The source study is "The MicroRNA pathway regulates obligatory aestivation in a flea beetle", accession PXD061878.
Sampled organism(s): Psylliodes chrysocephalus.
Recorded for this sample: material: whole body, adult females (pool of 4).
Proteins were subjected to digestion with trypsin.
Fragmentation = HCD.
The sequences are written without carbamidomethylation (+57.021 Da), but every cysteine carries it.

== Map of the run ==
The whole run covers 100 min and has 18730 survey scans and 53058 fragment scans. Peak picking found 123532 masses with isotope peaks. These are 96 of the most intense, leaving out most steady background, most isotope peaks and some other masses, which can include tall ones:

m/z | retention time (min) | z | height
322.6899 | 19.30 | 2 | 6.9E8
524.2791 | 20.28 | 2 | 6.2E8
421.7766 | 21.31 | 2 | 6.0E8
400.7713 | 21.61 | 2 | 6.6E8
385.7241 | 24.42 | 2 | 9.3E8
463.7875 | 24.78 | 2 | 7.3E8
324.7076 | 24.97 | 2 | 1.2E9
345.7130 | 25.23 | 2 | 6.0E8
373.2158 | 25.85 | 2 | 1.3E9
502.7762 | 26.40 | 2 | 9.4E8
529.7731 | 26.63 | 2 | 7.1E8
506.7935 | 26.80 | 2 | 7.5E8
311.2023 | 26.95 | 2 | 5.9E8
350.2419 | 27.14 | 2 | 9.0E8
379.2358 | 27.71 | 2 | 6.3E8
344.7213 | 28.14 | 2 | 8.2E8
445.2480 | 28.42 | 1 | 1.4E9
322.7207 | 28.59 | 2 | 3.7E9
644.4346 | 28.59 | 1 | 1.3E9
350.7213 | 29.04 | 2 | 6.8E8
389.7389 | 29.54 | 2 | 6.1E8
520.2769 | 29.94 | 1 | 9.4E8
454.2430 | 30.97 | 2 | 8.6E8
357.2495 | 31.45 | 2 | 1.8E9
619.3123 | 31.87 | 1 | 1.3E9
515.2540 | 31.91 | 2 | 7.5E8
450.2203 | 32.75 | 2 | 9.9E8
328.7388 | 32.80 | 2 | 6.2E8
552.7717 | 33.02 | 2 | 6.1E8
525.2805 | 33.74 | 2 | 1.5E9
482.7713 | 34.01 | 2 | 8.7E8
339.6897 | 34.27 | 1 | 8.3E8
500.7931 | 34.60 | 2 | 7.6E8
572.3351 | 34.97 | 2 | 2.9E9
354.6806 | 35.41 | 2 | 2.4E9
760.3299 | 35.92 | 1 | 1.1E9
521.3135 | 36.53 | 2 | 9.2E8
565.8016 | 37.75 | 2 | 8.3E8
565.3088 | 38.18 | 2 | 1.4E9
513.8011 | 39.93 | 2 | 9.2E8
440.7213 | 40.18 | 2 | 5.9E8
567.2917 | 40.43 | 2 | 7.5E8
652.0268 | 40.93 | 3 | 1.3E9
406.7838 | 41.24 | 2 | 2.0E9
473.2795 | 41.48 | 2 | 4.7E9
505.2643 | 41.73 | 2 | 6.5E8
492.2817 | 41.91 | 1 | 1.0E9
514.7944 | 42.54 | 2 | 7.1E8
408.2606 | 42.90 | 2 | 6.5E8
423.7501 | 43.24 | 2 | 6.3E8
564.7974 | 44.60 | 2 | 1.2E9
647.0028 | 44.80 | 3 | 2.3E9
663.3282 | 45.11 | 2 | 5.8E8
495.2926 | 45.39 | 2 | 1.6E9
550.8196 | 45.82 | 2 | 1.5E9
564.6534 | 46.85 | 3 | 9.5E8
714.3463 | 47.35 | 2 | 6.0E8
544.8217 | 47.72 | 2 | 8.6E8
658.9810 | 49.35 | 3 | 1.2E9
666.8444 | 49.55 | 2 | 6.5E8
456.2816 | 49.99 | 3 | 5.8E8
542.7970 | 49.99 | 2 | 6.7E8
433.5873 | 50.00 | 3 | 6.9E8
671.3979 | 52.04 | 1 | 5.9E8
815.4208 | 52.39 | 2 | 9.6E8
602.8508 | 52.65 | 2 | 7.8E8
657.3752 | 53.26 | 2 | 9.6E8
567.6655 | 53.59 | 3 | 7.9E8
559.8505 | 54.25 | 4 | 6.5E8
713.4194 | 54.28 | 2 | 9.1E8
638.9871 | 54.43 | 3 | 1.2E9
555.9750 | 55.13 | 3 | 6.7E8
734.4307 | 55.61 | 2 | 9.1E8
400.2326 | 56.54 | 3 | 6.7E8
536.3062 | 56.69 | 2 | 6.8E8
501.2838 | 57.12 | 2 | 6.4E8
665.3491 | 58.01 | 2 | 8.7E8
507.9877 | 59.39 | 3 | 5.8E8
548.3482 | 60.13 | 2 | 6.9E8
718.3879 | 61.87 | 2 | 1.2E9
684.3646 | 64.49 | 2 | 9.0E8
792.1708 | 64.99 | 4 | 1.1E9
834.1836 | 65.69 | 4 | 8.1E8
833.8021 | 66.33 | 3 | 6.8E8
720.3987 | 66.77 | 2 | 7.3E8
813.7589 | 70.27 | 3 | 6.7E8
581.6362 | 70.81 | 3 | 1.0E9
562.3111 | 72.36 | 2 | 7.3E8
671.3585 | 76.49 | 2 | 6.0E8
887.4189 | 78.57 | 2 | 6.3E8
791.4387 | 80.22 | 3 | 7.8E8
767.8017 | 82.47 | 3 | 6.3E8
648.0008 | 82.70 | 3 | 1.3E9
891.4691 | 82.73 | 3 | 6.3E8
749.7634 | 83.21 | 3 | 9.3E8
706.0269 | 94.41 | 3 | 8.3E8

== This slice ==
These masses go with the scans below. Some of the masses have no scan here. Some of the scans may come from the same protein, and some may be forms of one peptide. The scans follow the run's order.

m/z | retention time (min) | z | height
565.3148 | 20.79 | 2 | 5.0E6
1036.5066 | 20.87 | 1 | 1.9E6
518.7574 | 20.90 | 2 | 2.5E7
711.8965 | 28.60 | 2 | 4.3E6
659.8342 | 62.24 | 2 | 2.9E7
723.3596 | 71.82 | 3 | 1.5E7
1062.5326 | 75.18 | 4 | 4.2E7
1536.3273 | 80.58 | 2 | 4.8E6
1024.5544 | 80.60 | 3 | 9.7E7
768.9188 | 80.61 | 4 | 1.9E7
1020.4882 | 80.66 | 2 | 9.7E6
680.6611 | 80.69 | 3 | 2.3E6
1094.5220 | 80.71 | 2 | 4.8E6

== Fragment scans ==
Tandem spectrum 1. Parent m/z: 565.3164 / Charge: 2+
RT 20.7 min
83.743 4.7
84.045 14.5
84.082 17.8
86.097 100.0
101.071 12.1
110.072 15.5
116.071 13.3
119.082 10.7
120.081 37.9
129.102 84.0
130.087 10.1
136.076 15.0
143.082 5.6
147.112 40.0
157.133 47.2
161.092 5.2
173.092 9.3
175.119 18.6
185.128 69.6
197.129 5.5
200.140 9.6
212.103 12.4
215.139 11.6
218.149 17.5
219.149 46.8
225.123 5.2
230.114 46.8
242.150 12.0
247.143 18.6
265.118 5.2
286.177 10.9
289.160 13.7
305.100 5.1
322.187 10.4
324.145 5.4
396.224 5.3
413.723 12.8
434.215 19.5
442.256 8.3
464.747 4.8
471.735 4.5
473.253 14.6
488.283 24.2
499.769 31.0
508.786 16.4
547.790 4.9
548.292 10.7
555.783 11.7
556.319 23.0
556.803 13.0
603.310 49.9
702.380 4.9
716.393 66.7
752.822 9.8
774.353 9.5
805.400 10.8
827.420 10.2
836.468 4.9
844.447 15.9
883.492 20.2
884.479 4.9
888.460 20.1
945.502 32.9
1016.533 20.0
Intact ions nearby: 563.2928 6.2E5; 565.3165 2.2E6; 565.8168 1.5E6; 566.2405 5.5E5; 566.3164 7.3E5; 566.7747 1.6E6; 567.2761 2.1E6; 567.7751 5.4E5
Peak assignments: 147.112 = y1; 218.149 = y2; 488.283 = y5; 603.310 = y6; 716.393 = y7; 844.447 = y8; 945.502 = y9; 473.253 = y9++; 1016.533 = y10; 185.128 = b2; 286.177 = b3; 129.102 = y1-H2O; 130.087 = y1-NH3; 200.140 = y2-H2O; 827.420 = y8-NH3; 413.723 = y8-H2O++; 464.747 = y9-NH3++; 499.769 = y10-H2O++; 396.224 = b4-H2O; 157.133 = a2; 556.803 = parent-NH3++; 173.092 = int(AT); 212.103 = int(TQ-H2O); 230.114 = int(TQ); 242.150 = int(QI); 84.045 = imm(Q-NH3); 84.082 = imm(K-NH3); 86.097 = imm(L/I); 101.071 = imm(Q)
Rank 1: IATQIDGNVAK (firm, 99%)
Source protein: Triosephosphate isomerase (PSYICH_LOCUS10982, A0A9P0GCX0)

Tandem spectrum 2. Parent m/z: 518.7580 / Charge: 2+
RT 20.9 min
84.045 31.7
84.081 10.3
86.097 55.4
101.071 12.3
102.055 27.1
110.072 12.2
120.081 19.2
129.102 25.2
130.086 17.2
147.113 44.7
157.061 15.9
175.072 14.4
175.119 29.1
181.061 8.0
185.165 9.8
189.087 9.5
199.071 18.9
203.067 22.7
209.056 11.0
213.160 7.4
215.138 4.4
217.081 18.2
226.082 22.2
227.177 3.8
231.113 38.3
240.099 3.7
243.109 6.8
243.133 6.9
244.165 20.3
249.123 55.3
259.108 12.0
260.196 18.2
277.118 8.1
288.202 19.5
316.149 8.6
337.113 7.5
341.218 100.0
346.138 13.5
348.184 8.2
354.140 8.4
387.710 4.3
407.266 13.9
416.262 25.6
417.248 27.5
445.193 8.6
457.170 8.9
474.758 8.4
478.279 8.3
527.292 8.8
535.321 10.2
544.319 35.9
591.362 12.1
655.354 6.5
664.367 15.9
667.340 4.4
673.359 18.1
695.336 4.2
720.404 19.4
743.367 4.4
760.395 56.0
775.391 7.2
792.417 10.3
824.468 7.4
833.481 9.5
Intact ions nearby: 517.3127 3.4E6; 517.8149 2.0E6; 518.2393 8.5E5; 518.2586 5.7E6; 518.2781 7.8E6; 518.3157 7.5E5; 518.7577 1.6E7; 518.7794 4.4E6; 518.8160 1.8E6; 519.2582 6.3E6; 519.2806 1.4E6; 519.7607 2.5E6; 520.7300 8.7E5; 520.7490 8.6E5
Peak assignments: 175.119 = y1; 288.202 = y2; 416.262 = y3; 544.319 = y4; 673.359 = y5; 760.395 = y6; 277.118 = b2; 527.292 = y4-NH3; 655.354 = y5-H2O; 743.367 = y6-NH3; 259.108 = b2-H2O; 346.138 = b3-H2O; 102.055 = a1; 249.123 = a2; 84.045 = imm(E-H2O); 86.097 = imm(L/I); 101.071 = imm(Q); 120.081 = imm(F)
Rank 1: EFSEQQLR (firm, 99%)
Source protein: Calponin-homology (CH) domain-containing protein (PSYICH_LOCUS6789, A0A9P0GE06)

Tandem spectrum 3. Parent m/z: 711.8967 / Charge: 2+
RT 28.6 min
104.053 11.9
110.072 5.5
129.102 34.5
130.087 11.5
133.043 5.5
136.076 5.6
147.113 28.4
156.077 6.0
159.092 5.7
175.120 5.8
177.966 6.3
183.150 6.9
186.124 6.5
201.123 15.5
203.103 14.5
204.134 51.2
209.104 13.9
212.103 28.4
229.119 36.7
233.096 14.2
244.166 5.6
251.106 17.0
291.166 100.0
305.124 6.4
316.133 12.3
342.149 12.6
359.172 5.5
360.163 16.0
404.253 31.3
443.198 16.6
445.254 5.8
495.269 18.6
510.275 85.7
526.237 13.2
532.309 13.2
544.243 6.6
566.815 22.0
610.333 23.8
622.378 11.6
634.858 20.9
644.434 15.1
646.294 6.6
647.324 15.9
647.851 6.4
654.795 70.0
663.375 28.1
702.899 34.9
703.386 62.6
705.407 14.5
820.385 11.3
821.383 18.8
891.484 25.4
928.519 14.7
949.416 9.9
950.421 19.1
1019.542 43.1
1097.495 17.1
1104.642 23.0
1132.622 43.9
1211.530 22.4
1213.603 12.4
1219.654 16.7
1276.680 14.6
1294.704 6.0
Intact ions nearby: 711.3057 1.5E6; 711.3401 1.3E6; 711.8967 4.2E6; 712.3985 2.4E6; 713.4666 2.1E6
Peak assignments: 147.113 = y1; 204.134 = y2; 291.166 = y3; 404.253 = y4; 532.309 = y5; 928.519 = y8; 634.858 = y11++; 663.375 = y12++; 495.269 = b5; 705.407 = b7; 891.484 = b8; 1019.542 = b9; 510.275 = b9++; 1132.622 = b10; 566.815 = b10++; 1219.654 = b11; 610.333 = b11++; 1276.680 = b12; 129.102 = y1-H2O; 130.087 = y1-NH3; 186.124 = y2-H2O; 703.386 = parent-NH3++; 201.123 = int(IS); 159.092 = imm(W)
Rank 1: PGPSRPLWQISGK (firm, 99%)
Source protein: Calponin-homology (CH) domain-containing protein (PSYICH_LOCUS6789, A0A9P0GE06)

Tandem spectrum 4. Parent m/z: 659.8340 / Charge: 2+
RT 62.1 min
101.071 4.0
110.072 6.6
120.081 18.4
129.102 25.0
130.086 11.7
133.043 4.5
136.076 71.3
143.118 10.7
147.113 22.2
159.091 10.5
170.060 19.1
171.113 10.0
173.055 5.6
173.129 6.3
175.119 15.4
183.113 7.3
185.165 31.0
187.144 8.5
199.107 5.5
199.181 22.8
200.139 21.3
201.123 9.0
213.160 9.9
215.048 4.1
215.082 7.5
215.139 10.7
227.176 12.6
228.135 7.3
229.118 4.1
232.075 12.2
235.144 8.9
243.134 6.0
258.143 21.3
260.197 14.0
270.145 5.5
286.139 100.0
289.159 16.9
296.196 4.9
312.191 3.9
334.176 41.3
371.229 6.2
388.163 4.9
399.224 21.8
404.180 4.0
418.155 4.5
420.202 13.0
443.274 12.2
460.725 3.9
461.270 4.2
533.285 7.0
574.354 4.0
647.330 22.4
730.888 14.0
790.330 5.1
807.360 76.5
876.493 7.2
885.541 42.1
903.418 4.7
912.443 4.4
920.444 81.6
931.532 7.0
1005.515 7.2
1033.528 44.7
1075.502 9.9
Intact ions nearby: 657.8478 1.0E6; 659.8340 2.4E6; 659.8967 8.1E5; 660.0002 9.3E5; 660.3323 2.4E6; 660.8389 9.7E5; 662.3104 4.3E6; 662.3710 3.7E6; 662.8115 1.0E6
Peak assignments: 175.119 = y1; 289.159 = y2; 420.202 = y3; 533.285 = y4; 647.330 = y5; 807.360 = y6; 404.180 = y6++; 920.444 = y7; 460.725 = y7++; 1033.528 = y8; 173.055 = b2; 286.139 = b3; 399.224 = b4; 790.330 = y6-NH3; 903.418 = y7-NH3; 258.143 = a3; 371.229 = a4; 199.181 = int(II-CO); 200.139 = int(NL-CO); 227.176 = int(II); 228.135 = int(NL); 388.163 = int(LCN); 133.043 = imm(C(cam))
Rank 1: DGIILCNLMNR (firm, 99%)
Source protein: Calponin-homology (CH) domain-containing protein (PSYICH_LOCUS6789, A0A9P0GE06)
Likely also present: GLYVPTIINSIK, charge 2, m/z 659.39; its peaks: 147.113 = y1; 171.113 = b2; 260.197 = y2; 334.176 = b3; 461.270 = y4; 574.354 = y5; 885.541 = y8

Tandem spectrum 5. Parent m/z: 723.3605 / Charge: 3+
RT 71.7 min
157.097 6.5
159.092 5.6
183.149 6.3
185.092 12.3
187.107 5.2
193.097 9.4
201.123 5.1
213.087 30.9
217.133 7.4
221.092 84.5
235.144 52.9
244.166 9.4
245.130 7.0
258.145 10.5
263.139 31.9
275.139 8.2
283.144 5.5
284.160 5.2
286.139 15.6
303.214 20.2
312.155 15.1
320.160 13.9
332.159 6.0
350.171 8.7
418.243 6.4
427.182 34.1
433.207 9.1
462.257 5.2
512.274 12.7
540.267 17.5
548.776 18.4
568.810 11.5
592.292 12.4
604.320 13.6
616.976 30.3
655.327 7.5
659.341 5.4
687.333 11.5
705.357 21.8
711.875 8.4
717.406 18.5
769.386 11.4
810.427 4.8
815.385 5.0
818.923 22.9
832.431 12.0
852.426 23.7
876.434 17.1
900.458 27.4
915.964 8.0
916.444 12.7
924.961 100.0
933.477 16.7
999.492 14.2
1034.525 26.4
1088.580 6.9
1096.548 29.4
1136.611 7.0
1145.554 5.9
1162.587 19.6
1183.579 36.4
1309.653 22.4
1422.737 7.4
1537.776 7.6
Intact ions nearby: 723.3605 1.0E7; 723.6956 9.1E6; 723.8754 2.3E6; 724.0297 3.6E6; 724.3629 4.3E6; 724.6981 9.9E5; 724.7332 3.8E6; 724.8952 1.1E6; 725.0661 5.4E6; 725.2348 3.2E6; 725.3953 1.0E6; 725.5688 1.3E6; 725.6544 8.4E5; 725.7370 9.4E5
Peak assignments: 303.214 = y2; 418.243 = y3; 604.320 = y4; 717.406 = y5; 832.431 = y6; 933.477 = y7; 1034.525 = y8; 1162.587 = y9; 1309.653 = y10; 655.327 = y10++; 1422.737 = y11; 711.875 = y11++; 1537.776 = y12; 769.386 = y12++; 818.923 = y13++; 876.434 = y14++; 924.961 = y15++; 616.976 = y15+++; 221.092 = b2; 320.160 = b3; 1145.554 = y9-NH3; 915.964 = y15-H2O++; 193.097 = a2; 157.097 = int(GV); 185.092 = int(PD-CO); 213.087 = int(PD); 312.155 = int(VPD); 427.182 = int(PDVD); 540.267 = int(PDVDL); 687.333 = int(PDVDLF); 159.092 = imm(W)
Rank 1: YGVPDVDLFQTTDLWDRK (firm, 99%)
Source protein: Calponin-homology (CH) domain-containing protein (PSYICH_LOCUS6789, A0A9P0GE06)

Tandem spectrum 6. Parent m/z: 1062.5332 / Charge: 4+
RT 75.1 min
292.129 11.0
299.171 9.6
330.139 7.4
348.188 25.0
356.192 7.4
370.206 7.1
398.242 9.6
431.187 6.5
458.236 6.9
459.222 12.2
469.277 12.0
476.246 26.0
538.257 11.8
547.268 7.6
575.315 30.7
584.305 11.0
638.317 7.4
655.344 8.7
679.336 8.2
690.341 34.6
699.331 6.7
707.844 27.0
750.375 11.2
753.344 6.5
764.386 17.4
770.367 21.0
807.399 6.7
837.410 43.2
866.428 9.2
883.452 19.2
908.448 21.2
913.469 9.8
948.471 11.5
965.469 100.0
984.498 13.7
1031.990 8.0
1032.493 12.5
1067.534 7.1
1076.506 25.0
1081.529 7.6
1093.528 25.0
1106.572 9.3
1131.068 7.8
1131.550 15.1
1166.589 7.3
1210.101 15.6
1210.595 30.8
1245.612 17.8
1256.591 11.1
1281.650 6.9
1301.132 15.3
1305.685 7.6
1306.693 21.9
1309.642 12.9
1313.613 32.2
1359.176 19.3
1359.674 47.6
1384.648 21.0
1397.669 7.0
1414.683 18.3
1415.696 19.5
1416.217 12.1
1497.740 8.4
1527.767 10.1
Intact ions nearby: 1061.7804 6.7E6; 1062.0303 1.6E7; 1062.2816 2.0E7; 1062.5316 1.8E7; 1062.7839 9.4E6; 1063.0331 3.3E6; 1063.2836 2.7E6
Peak assignments: no ion series assigned
Rank 1: no confident match

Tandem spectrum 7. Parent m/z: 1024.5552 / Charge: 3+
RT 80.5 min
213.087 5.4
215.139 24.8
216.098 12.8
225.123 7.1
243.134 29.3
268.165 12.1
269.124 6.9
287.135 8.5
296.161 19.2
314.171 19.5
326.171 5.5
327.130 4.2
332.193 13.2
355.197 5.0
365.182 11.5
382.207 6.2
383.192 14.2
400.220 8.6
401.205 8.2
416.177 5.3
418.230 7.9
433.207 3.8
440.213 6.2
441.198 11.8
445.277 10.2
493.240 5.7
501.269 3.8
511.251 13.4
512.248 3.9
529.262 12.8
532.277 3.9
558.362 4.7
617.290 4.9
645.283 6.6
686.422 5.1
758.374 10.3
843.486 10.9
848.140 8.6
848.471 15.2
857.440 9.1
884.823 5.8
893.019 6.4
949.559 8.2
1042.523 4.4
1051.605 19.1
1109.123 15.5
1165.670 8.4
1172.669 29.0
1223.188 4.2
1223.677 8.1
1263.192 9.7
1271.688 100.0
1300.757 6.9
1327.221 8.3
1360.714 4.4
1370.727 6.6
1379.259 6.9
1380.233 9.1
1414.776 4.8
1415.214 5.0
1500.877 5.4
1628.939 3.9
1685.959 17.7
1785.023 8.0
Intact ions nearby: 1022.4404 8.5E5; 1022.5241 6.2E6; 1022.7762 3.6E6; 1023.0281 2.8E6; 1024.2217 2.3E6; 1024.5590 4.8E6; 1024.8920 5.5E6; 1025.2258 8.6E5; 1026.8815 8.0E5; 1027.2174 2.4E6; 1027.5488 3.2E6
Peak assignments: 332.193 = y3; 445.277 = y4; 558.362 = y5; 686.422 = y6; 1172.669 = y10; 1300.757 = y11; 1500.877 = y13; 1628.939 = y15; 1685.959 = y16; 843.486 = y16++; 1785.023 = y17; 893.019 = y17++; 949.559 = y18++; 1051.605 = y20++; 1109.123 = y21++; 1165.670 = y22++; 1271.688 = y24++; 1379.259 = y26++; 1414.776 = y27++; 243.134 = b2; 314.171 = b3; 401.205 = b4; 529.262 = b5; 1263.192 = y24-NH3++; 1327.221 = y25-NH3++; 1370.727 = y26-NH3++; 225.123 = b2-H2O; 296.161 = b3-H2O; 383.192 = b4-H2O; 511.251 = b5-H2O; 215.139 = a2; 501.269 = a5; 213.087 = int(PD); 216.098 = int(SQ); 269.124 = int(ASQ-H2O); 287.135 = int(ASQ); 326.171 = int(PDI); 355.197 = int(KPE); 400.220 = int(LASQ); 433.207 = int(IDGF); 441.198 = int(PDID)
Rank 1: ELASQPDIDGFLVGGASLKPEFIQIINAK via the M+1 peak (firm, 99%)
Source protein: Triosephosphate isomerase (PSYICH_LOCUS10982, A0A9P0GCX0)

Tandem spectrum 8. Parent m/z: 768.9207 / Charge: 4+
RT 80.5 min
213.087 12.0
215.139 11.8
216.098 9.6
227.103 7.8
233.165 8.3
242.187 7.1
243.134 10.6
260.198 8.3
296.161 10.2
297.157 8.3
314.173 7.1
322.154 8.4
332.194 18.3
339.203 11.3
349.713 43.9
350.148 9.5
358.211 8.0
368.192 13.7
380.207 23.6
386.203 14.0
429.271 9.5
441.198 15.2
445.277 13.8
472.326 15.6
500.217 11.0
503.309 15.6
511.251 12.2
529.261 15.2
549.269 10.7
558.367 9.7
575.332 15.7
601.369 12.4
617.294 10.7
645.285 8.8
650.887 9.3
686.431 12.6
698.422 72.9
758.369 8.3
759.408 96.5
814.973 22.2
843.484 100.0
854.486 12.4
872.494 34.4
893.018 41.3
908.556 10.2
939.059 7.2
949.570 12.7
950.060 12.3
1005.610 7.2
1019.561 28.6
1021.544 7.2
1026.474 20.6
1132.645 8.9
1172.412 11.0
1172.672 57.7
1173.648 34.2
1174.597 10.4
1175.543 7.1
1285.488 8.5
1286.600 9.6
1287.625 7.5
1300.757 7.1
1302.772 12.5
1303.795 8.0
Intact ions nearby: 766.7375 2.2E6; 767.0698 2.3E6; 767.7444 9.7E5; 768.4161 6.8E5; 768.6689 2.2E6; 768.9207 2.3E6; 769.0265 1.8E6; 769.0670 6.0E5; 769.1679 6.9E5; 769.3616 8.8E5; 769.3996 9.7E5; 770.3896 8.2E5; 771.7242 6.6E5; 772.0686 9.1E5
Peak assignments: 332.194 = y3; 445.277 = y4; 558.367 = y5; 1172.672 = y10; 1300.757 = y11; 650.887 = y11++; 814.973 = y15++; 843.484 = y16++; 893.018 = y17++; 949.570 = y18++; 243.134 = b2; 314.173 = b3; 529.261 = b5; 1026.474 = b10; 698.422 = y12-H2O++; 296.161 = b3-H2O; 511.251 = b5-H2O; 215.139 = a2; 213.087 = int(PD); 216.098 = int(SQ); 227.103 = int(PE); 242.187 = int(LK); 441.198 = int(PDID); 645.285 = int(PDIDGF)
Rank 1: ELASQPDIDGFLVGGASLKPEFIQIINAK via the M+2 peak (firm, 99%)
Source protein: Triosephosphate isomerase (PSYICH_LOCUS10982, A0A9P0GCX0)

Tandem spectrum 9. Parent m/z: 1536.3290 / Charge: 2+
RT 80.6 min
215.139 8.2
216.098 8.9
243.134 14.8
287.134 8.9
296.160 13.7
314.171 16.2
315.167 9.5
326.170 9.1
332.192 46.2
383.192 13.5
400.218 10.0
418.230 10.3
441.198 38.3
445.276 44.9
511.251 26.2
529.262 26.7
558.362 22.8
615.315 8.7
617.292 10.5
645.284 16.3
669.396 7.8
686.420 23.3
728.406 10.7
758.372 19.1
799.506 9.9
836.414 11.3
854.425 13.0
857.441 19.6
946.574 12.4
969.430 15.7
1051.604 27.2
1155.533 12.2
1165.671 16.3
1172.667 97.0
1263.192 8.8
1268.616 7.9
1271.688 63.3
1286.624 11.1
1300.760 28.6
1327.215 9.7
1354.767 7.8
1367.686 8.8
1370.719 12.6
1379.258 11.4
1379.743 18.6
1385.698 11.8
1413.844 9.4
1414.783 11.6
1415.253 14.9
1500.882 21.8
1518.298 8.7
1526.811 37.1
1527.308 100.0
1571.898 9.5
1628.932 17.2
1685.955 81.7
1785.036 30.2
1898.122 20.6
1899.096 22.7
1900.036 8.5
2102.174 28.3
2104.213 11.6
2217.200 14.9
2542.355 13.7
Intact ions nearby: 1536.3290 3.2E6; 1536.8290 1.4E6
Peak assignments: 332.192 = y3; 445.276 = y4; 558.362 = y5; 686.420 = y6; 799.506 = y7; 946.574 = y8; 1172.667 = y10; 1300.760 = y11; 1413.844 = y12; 1500.882 = y13; 1571.898 = y14; 1628.932 = y15; 1685.955 = y16; 1785.036 = y17; 1898.122 = y18; 2102.174 = y20; 1051.604 = y20++; 2217.200 = y21; 1165.671 = y22++; 2542.355 = y24; 1271.688 = y24++; 1379.258 = y26++; 1414.783 = y27++; 243.134 = b2; 314.171 = b3; 529.262 = b5; 854.425 = b8; 1286.624 = b12; 1385.698 = b13; 315.167 = y3-NH3; 669.396 = y6-NH3; 1263.192 = y24-NH3++; 1327.215 = y25-NH3++; 1370.719 = y26-NH3++; 296.160 = b3-H2O; 383.192 = b4-H2O; 511.251 = b5-H2O; 836.414 = b8-H2O; 1155.533 = b11-H2O; 1268.616 = b12-H2O; 1367.686 = b13-H2O; 215.139 = a2; 1526.811 = parent-H2O++; 1527.308 = parent-NH3++; 216.098 = int(SQ); 287.134 = int(ASQ); 326.170 = int(PDI); 400.218 = int(LASQ); 441.198 = int(PDID); 615.315 = int(PEFIQ); 645.284 = int(PDIDGF)
Rank 1: ELASQPDIDGFLVGGASLKPEFIQIINAK via the M+1 peak (firm, 99%)
Source protein: Triosephosphate isomerase (PSYICH_LOCUS10982, A0A9P0GCX0)

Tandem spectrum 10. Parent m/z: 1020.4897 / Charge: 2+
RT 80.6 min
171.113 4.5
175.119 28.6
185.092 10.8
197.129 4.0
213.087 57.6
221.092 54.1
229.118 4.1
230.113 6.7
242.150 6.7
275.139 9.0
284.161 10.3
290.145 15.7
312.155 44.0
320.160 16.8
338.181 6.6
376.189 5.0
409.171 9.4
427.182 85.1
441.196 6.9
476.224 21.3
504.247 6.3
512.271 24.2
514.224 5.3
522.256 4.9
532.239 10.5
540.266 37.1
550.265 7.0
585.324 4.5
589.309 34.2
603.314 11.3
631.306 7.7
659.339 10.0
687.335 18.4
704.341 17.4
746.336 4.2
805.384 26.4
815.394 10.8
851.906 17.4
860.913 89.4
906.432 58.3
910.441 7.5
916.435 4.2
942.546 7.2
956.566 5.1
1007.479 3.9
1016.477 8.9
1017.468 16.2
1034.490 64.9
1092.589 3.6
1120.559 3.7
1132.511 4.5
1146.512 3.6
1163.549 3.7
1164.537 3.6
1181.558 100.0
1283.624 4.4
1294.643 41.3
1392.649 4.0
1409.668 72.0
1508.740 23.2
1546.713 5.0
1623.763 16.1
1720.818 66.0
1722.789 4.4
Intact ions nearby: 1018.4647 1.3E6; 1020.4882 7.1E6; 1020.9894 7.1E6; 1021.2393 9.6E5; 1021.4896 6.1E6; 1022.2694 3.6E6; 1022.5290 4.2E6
Relative to scan 5, this peptide measures about 128.09 Da lighter. Recurring here: scan 5's b2 and b3. Moved by the same mass: that scan's y2 to 175.119 (y1 here), y3 to 290.145 (y2 here), y4 to 476.224 (y3 here), y5 to 589.309 (y4 here), y6 to 704.341 (y5 here).
Peak assignments: 175.119 = y1; 290.145 = y2; 476.224 = y3; 589.309 = y4; 704.341 = y5; 805.384 = y6; 906.432 = y7; 1034.490 = y8; 1181.558 = y9; 1294.643 = y10; 1409.668 = y11; 1508.740 = y12; 1623.763 = y13; 1720.818 = y14; 860.913 = y14++; 910.441 = y15++; 221.092 = b2; 320.160 = b3; 532.239 = b5; 631.306 = b6; 746.336 = b7; 1016.477 = y8-H2O; 1017.468 = y8-NH3; 1163.549 = y9-H2O; 1164.537 = y9-NH3; 1392.649 = y11-NH3; 851.906 = y14-H2O++; 514.224 = b5-H2O; 504.247 = a5; 603.314 = a6; 185.092 = int(PD-CO); 197.129 = int(VP); 213.087 = int(PD); 229.118 = int(DL); 230.113 = int(QT); 312.155 = int(VPD); 376.189 = int(DLF); 427.182 = int(PDVD); 540.266 = int(PDVDL); 687.335 = int(PDVDLF)
Rank 1: YGVPDVDLFQTTDLWDR (firm, 99%)
Source protein: Calponin-homology (CH) domain-containing protein (PSYICH_LOCUS6789, A0A9P0GE06)

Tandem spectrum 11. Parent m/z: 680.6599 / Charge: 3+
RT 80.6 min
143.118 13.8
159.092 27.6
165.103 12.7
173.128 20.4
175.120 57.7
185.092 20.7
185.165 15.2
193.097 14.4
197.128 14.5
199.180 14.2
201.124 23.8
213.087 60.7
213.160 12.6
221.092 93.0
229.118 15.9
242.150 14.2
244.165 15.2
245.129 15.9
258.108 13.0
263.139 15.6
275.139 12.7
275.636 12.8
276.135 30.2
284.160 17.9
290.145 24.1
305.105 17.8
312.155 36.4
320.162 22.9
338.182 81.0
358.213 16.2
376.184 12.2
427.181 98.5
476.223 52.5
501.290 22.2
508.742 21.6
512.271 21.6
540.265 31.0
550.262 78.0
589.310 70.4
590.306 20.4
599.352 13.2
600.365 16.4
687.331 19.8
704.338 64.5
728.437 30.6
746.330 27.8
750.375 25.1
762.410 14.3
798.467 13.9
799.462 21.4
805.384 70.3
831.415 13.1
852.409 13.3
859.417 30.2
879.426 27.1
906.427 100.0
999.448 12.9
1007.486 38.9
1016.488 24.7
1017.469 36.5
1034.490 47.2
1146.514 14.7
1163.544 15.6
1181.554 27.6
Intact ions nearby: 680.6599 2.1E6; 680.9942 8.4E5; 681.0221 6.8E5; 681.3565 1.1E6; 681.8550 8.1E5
Same neutral mass as scan 10, at another charge and at about the same time. The peaks in common include that scan's y2, y3, y4, y5, y6, y7, y8 and y9.
Peak assignments: 175.120 = y1; 290.145 = y2; 476.223 = y3; 589.310 = y4; 704.338 = y5; 805.384 = y6; 906.427 = y7; 1034.490 = y8; 1181.554 = y9; 221.092 = b2; 320.162 = b3; 746.330 = b7; 859.417 = b8; 1016.488 = y8-H2O; 1017.469 = y8-NH3; 508.742 = y8-H2O++; 1163.544 = y9-H2O; 852.409 = y14-NH3++; 193.097 = a2; 185.092 = int(PD-CO); 197.128 = int(VP); 201.124 = int(DL-CO); 213.087 = int(PD); 229.118 = int(DL); 276.135 = int(FQ); 312.155 = int(VPD); 376.184 = int(DLF); 427.181 = int(PDVD); 540.265 = int(PDVDL); 687.331 = int(PDVDLF); 159.092 = imm(W)
Rank 1: YGVPDVDLFQTTDLWDR (firm, 99%)
Source protein: Calponin-homology (CH) domain-containing protein (PSYICH_LOCUS6789, A0A9P0GE06)

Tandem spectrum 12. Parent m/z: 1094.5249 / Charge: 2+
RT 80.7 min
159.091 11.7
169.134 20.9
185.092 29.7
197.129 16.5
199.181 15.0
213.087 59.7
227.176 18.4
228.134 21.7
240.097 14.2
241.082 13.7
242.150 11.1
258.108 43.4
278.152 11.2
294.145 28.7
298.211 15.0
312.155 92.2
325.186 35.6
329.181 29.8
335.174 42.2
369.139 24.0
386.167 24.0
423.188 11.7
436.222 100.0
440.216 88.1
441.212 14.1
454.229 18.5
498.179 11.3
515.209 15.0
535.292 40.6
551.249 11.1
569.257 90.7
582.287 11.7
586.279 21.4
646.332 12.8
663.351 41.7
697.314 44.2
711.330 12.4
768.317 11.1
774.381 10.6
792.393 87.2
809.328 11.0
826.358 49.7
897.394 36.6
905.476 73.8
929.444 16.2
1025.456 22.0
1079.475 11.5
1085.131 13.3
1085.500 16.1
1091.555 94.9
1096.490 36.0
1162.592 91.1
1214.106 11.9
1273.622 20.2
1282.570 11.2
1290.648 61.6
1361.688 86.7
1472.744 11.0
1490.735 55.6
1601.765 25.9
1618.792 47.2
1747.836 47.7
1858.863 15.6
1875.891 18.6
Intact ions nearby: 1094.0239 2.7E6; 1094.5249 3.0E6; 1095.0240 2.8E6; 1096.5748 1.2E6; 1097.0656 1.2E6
Peak assignments: 278.152 = y2; 335.174 = y3; 436.222 = y4; 535.292 = y5; 663.351 = y6; 792.393 = y7; 905.476 = y8; 1091.555 = y9; 1162.592 = y10; 1290.648 = y11; 1361.688 = y12; 1490.735 = y13; 1618.792 = y14; 1747.836 = y15; 1875.891 = y16; 213.087 = b2; 312.155 = b3; 440.216 = b4; 569.257 = b5; 697.314 = b6; 826.358 = b7; 897.394 = b8; 1025.456 = b9; 1096.490 = b10; 1282.570 = b11; 774.381 = y7-H2O; 1273.622 = y11-NH3; 1601.765 = y14-NH3; 1858.863 = y16-NH3; 929.444 = y16-H2O++; 294.145 = b3-H2O; 423.188 = b4-NH3; 551.249 = b5-H2O; 809.328 = b7-NH3; 185.092 = a2; 1085.500 = parent-NH3++; 169.134 = int(PV-CO); 197.129 = int(PV); 228.134 = int(VQ); 240.097 = int(QE-H2O); 258.108 = int(QE); 325.186 = int(PVQ); 329.181 = int(QVT); 386.167 = int(QEQ); 454.229 = int(PVQE); 515.209 = int(QEQE); 582.287 = int(PVQEQ); 711.330 = int(PVQEQE); 159.091 = imm(W)
Rank 1: DPVQEQEAQAWIEQVTGMK via the M+1 peak (firm, 99%)
Source protein: Calponin-homology (CH) domain-containing protein (PSYICH_LOCUS6789, A0A9P0GE06)

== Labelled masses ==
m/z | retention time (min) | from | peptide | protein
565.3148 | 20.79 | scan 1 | IATQIDGNVAK | Triosephosphate isomerase (A0A9P0GCX0)
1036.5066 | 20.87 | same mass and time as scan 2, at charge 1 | EFSEQQLR | Calponin-homology (CH) domain-containing protein (A0A9P0GE06)
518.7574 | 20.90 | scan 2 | EFSEQQLR | Calponin-homology (CH) domain-containing protein (A0A9P0GE06)
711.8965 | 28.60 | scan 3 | PGPSRPLWQISGK | Calponin-homology (CH) domain-containing protein (A0A9P0GE06)
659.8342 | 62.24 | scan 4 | DGIILCNLMNR | Calponin-homology (CH) domain-containing protein (A0A9P0GE06)
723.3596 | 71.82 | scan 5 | YGVPDVDLFQTTDLWDRK | Calponin-homology (CH) domain-containing protein (A0A9P0GE06)
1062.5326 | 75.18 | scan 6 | unlabelled | -
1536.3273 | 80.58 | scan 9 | ELASQPDIDGFLVGGASLKPEFIQIINAK via the M+1 peak | Triosephosphate isomerase (A0A9P0GCX0)
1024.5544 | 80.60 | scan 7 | ELASQPDIDGFLVGGASLKPEFIQIINAK via the M+1 peak | Triosephosphate isomerase (A0A9P0GCX0)
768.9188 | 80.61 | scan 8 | ELASQPDIDGFLVGGASLKPEFIQIINAK via the M+2 peak | Triosephosphate isomerase (A0A9P0GCX0)
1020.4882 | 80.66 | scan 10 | YGVPDVDLFQTTDLWDR | Calponin-homology (CH) domain-containing protein (A0A9P0GE06)
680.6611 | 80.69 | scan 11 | YGVPDVDLFQTTDLWDR | Calponin-homology (CH) domain-containing protein (A0A9P0GE06)
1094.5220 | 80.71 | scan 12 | DPVQEQEAQAWIEQVTGMK via the M+1 peak | Calponin-homology (CH) domain-containing protein (A0A9P0GE06)

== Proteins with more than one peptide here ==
- Scans 1, 7, 8 and 9: 2 peptides of Triosephosphate isomerase (PSYICH_LOCUS10982, A0A9P0GCX0). These scans cover residues 197-207 and 224-252 of its 253 residues.
- Scans 2, 3, 4, 5, 10, 11 and 12: 6 peptides of Calponin-homology (CH) domain-containing protein (PSYICH_LOCUS6789, A0A9P0GE06). These scans cover residues 2-14, 16-34, 47-57, 89-106 and 144-151 of its 184 residues.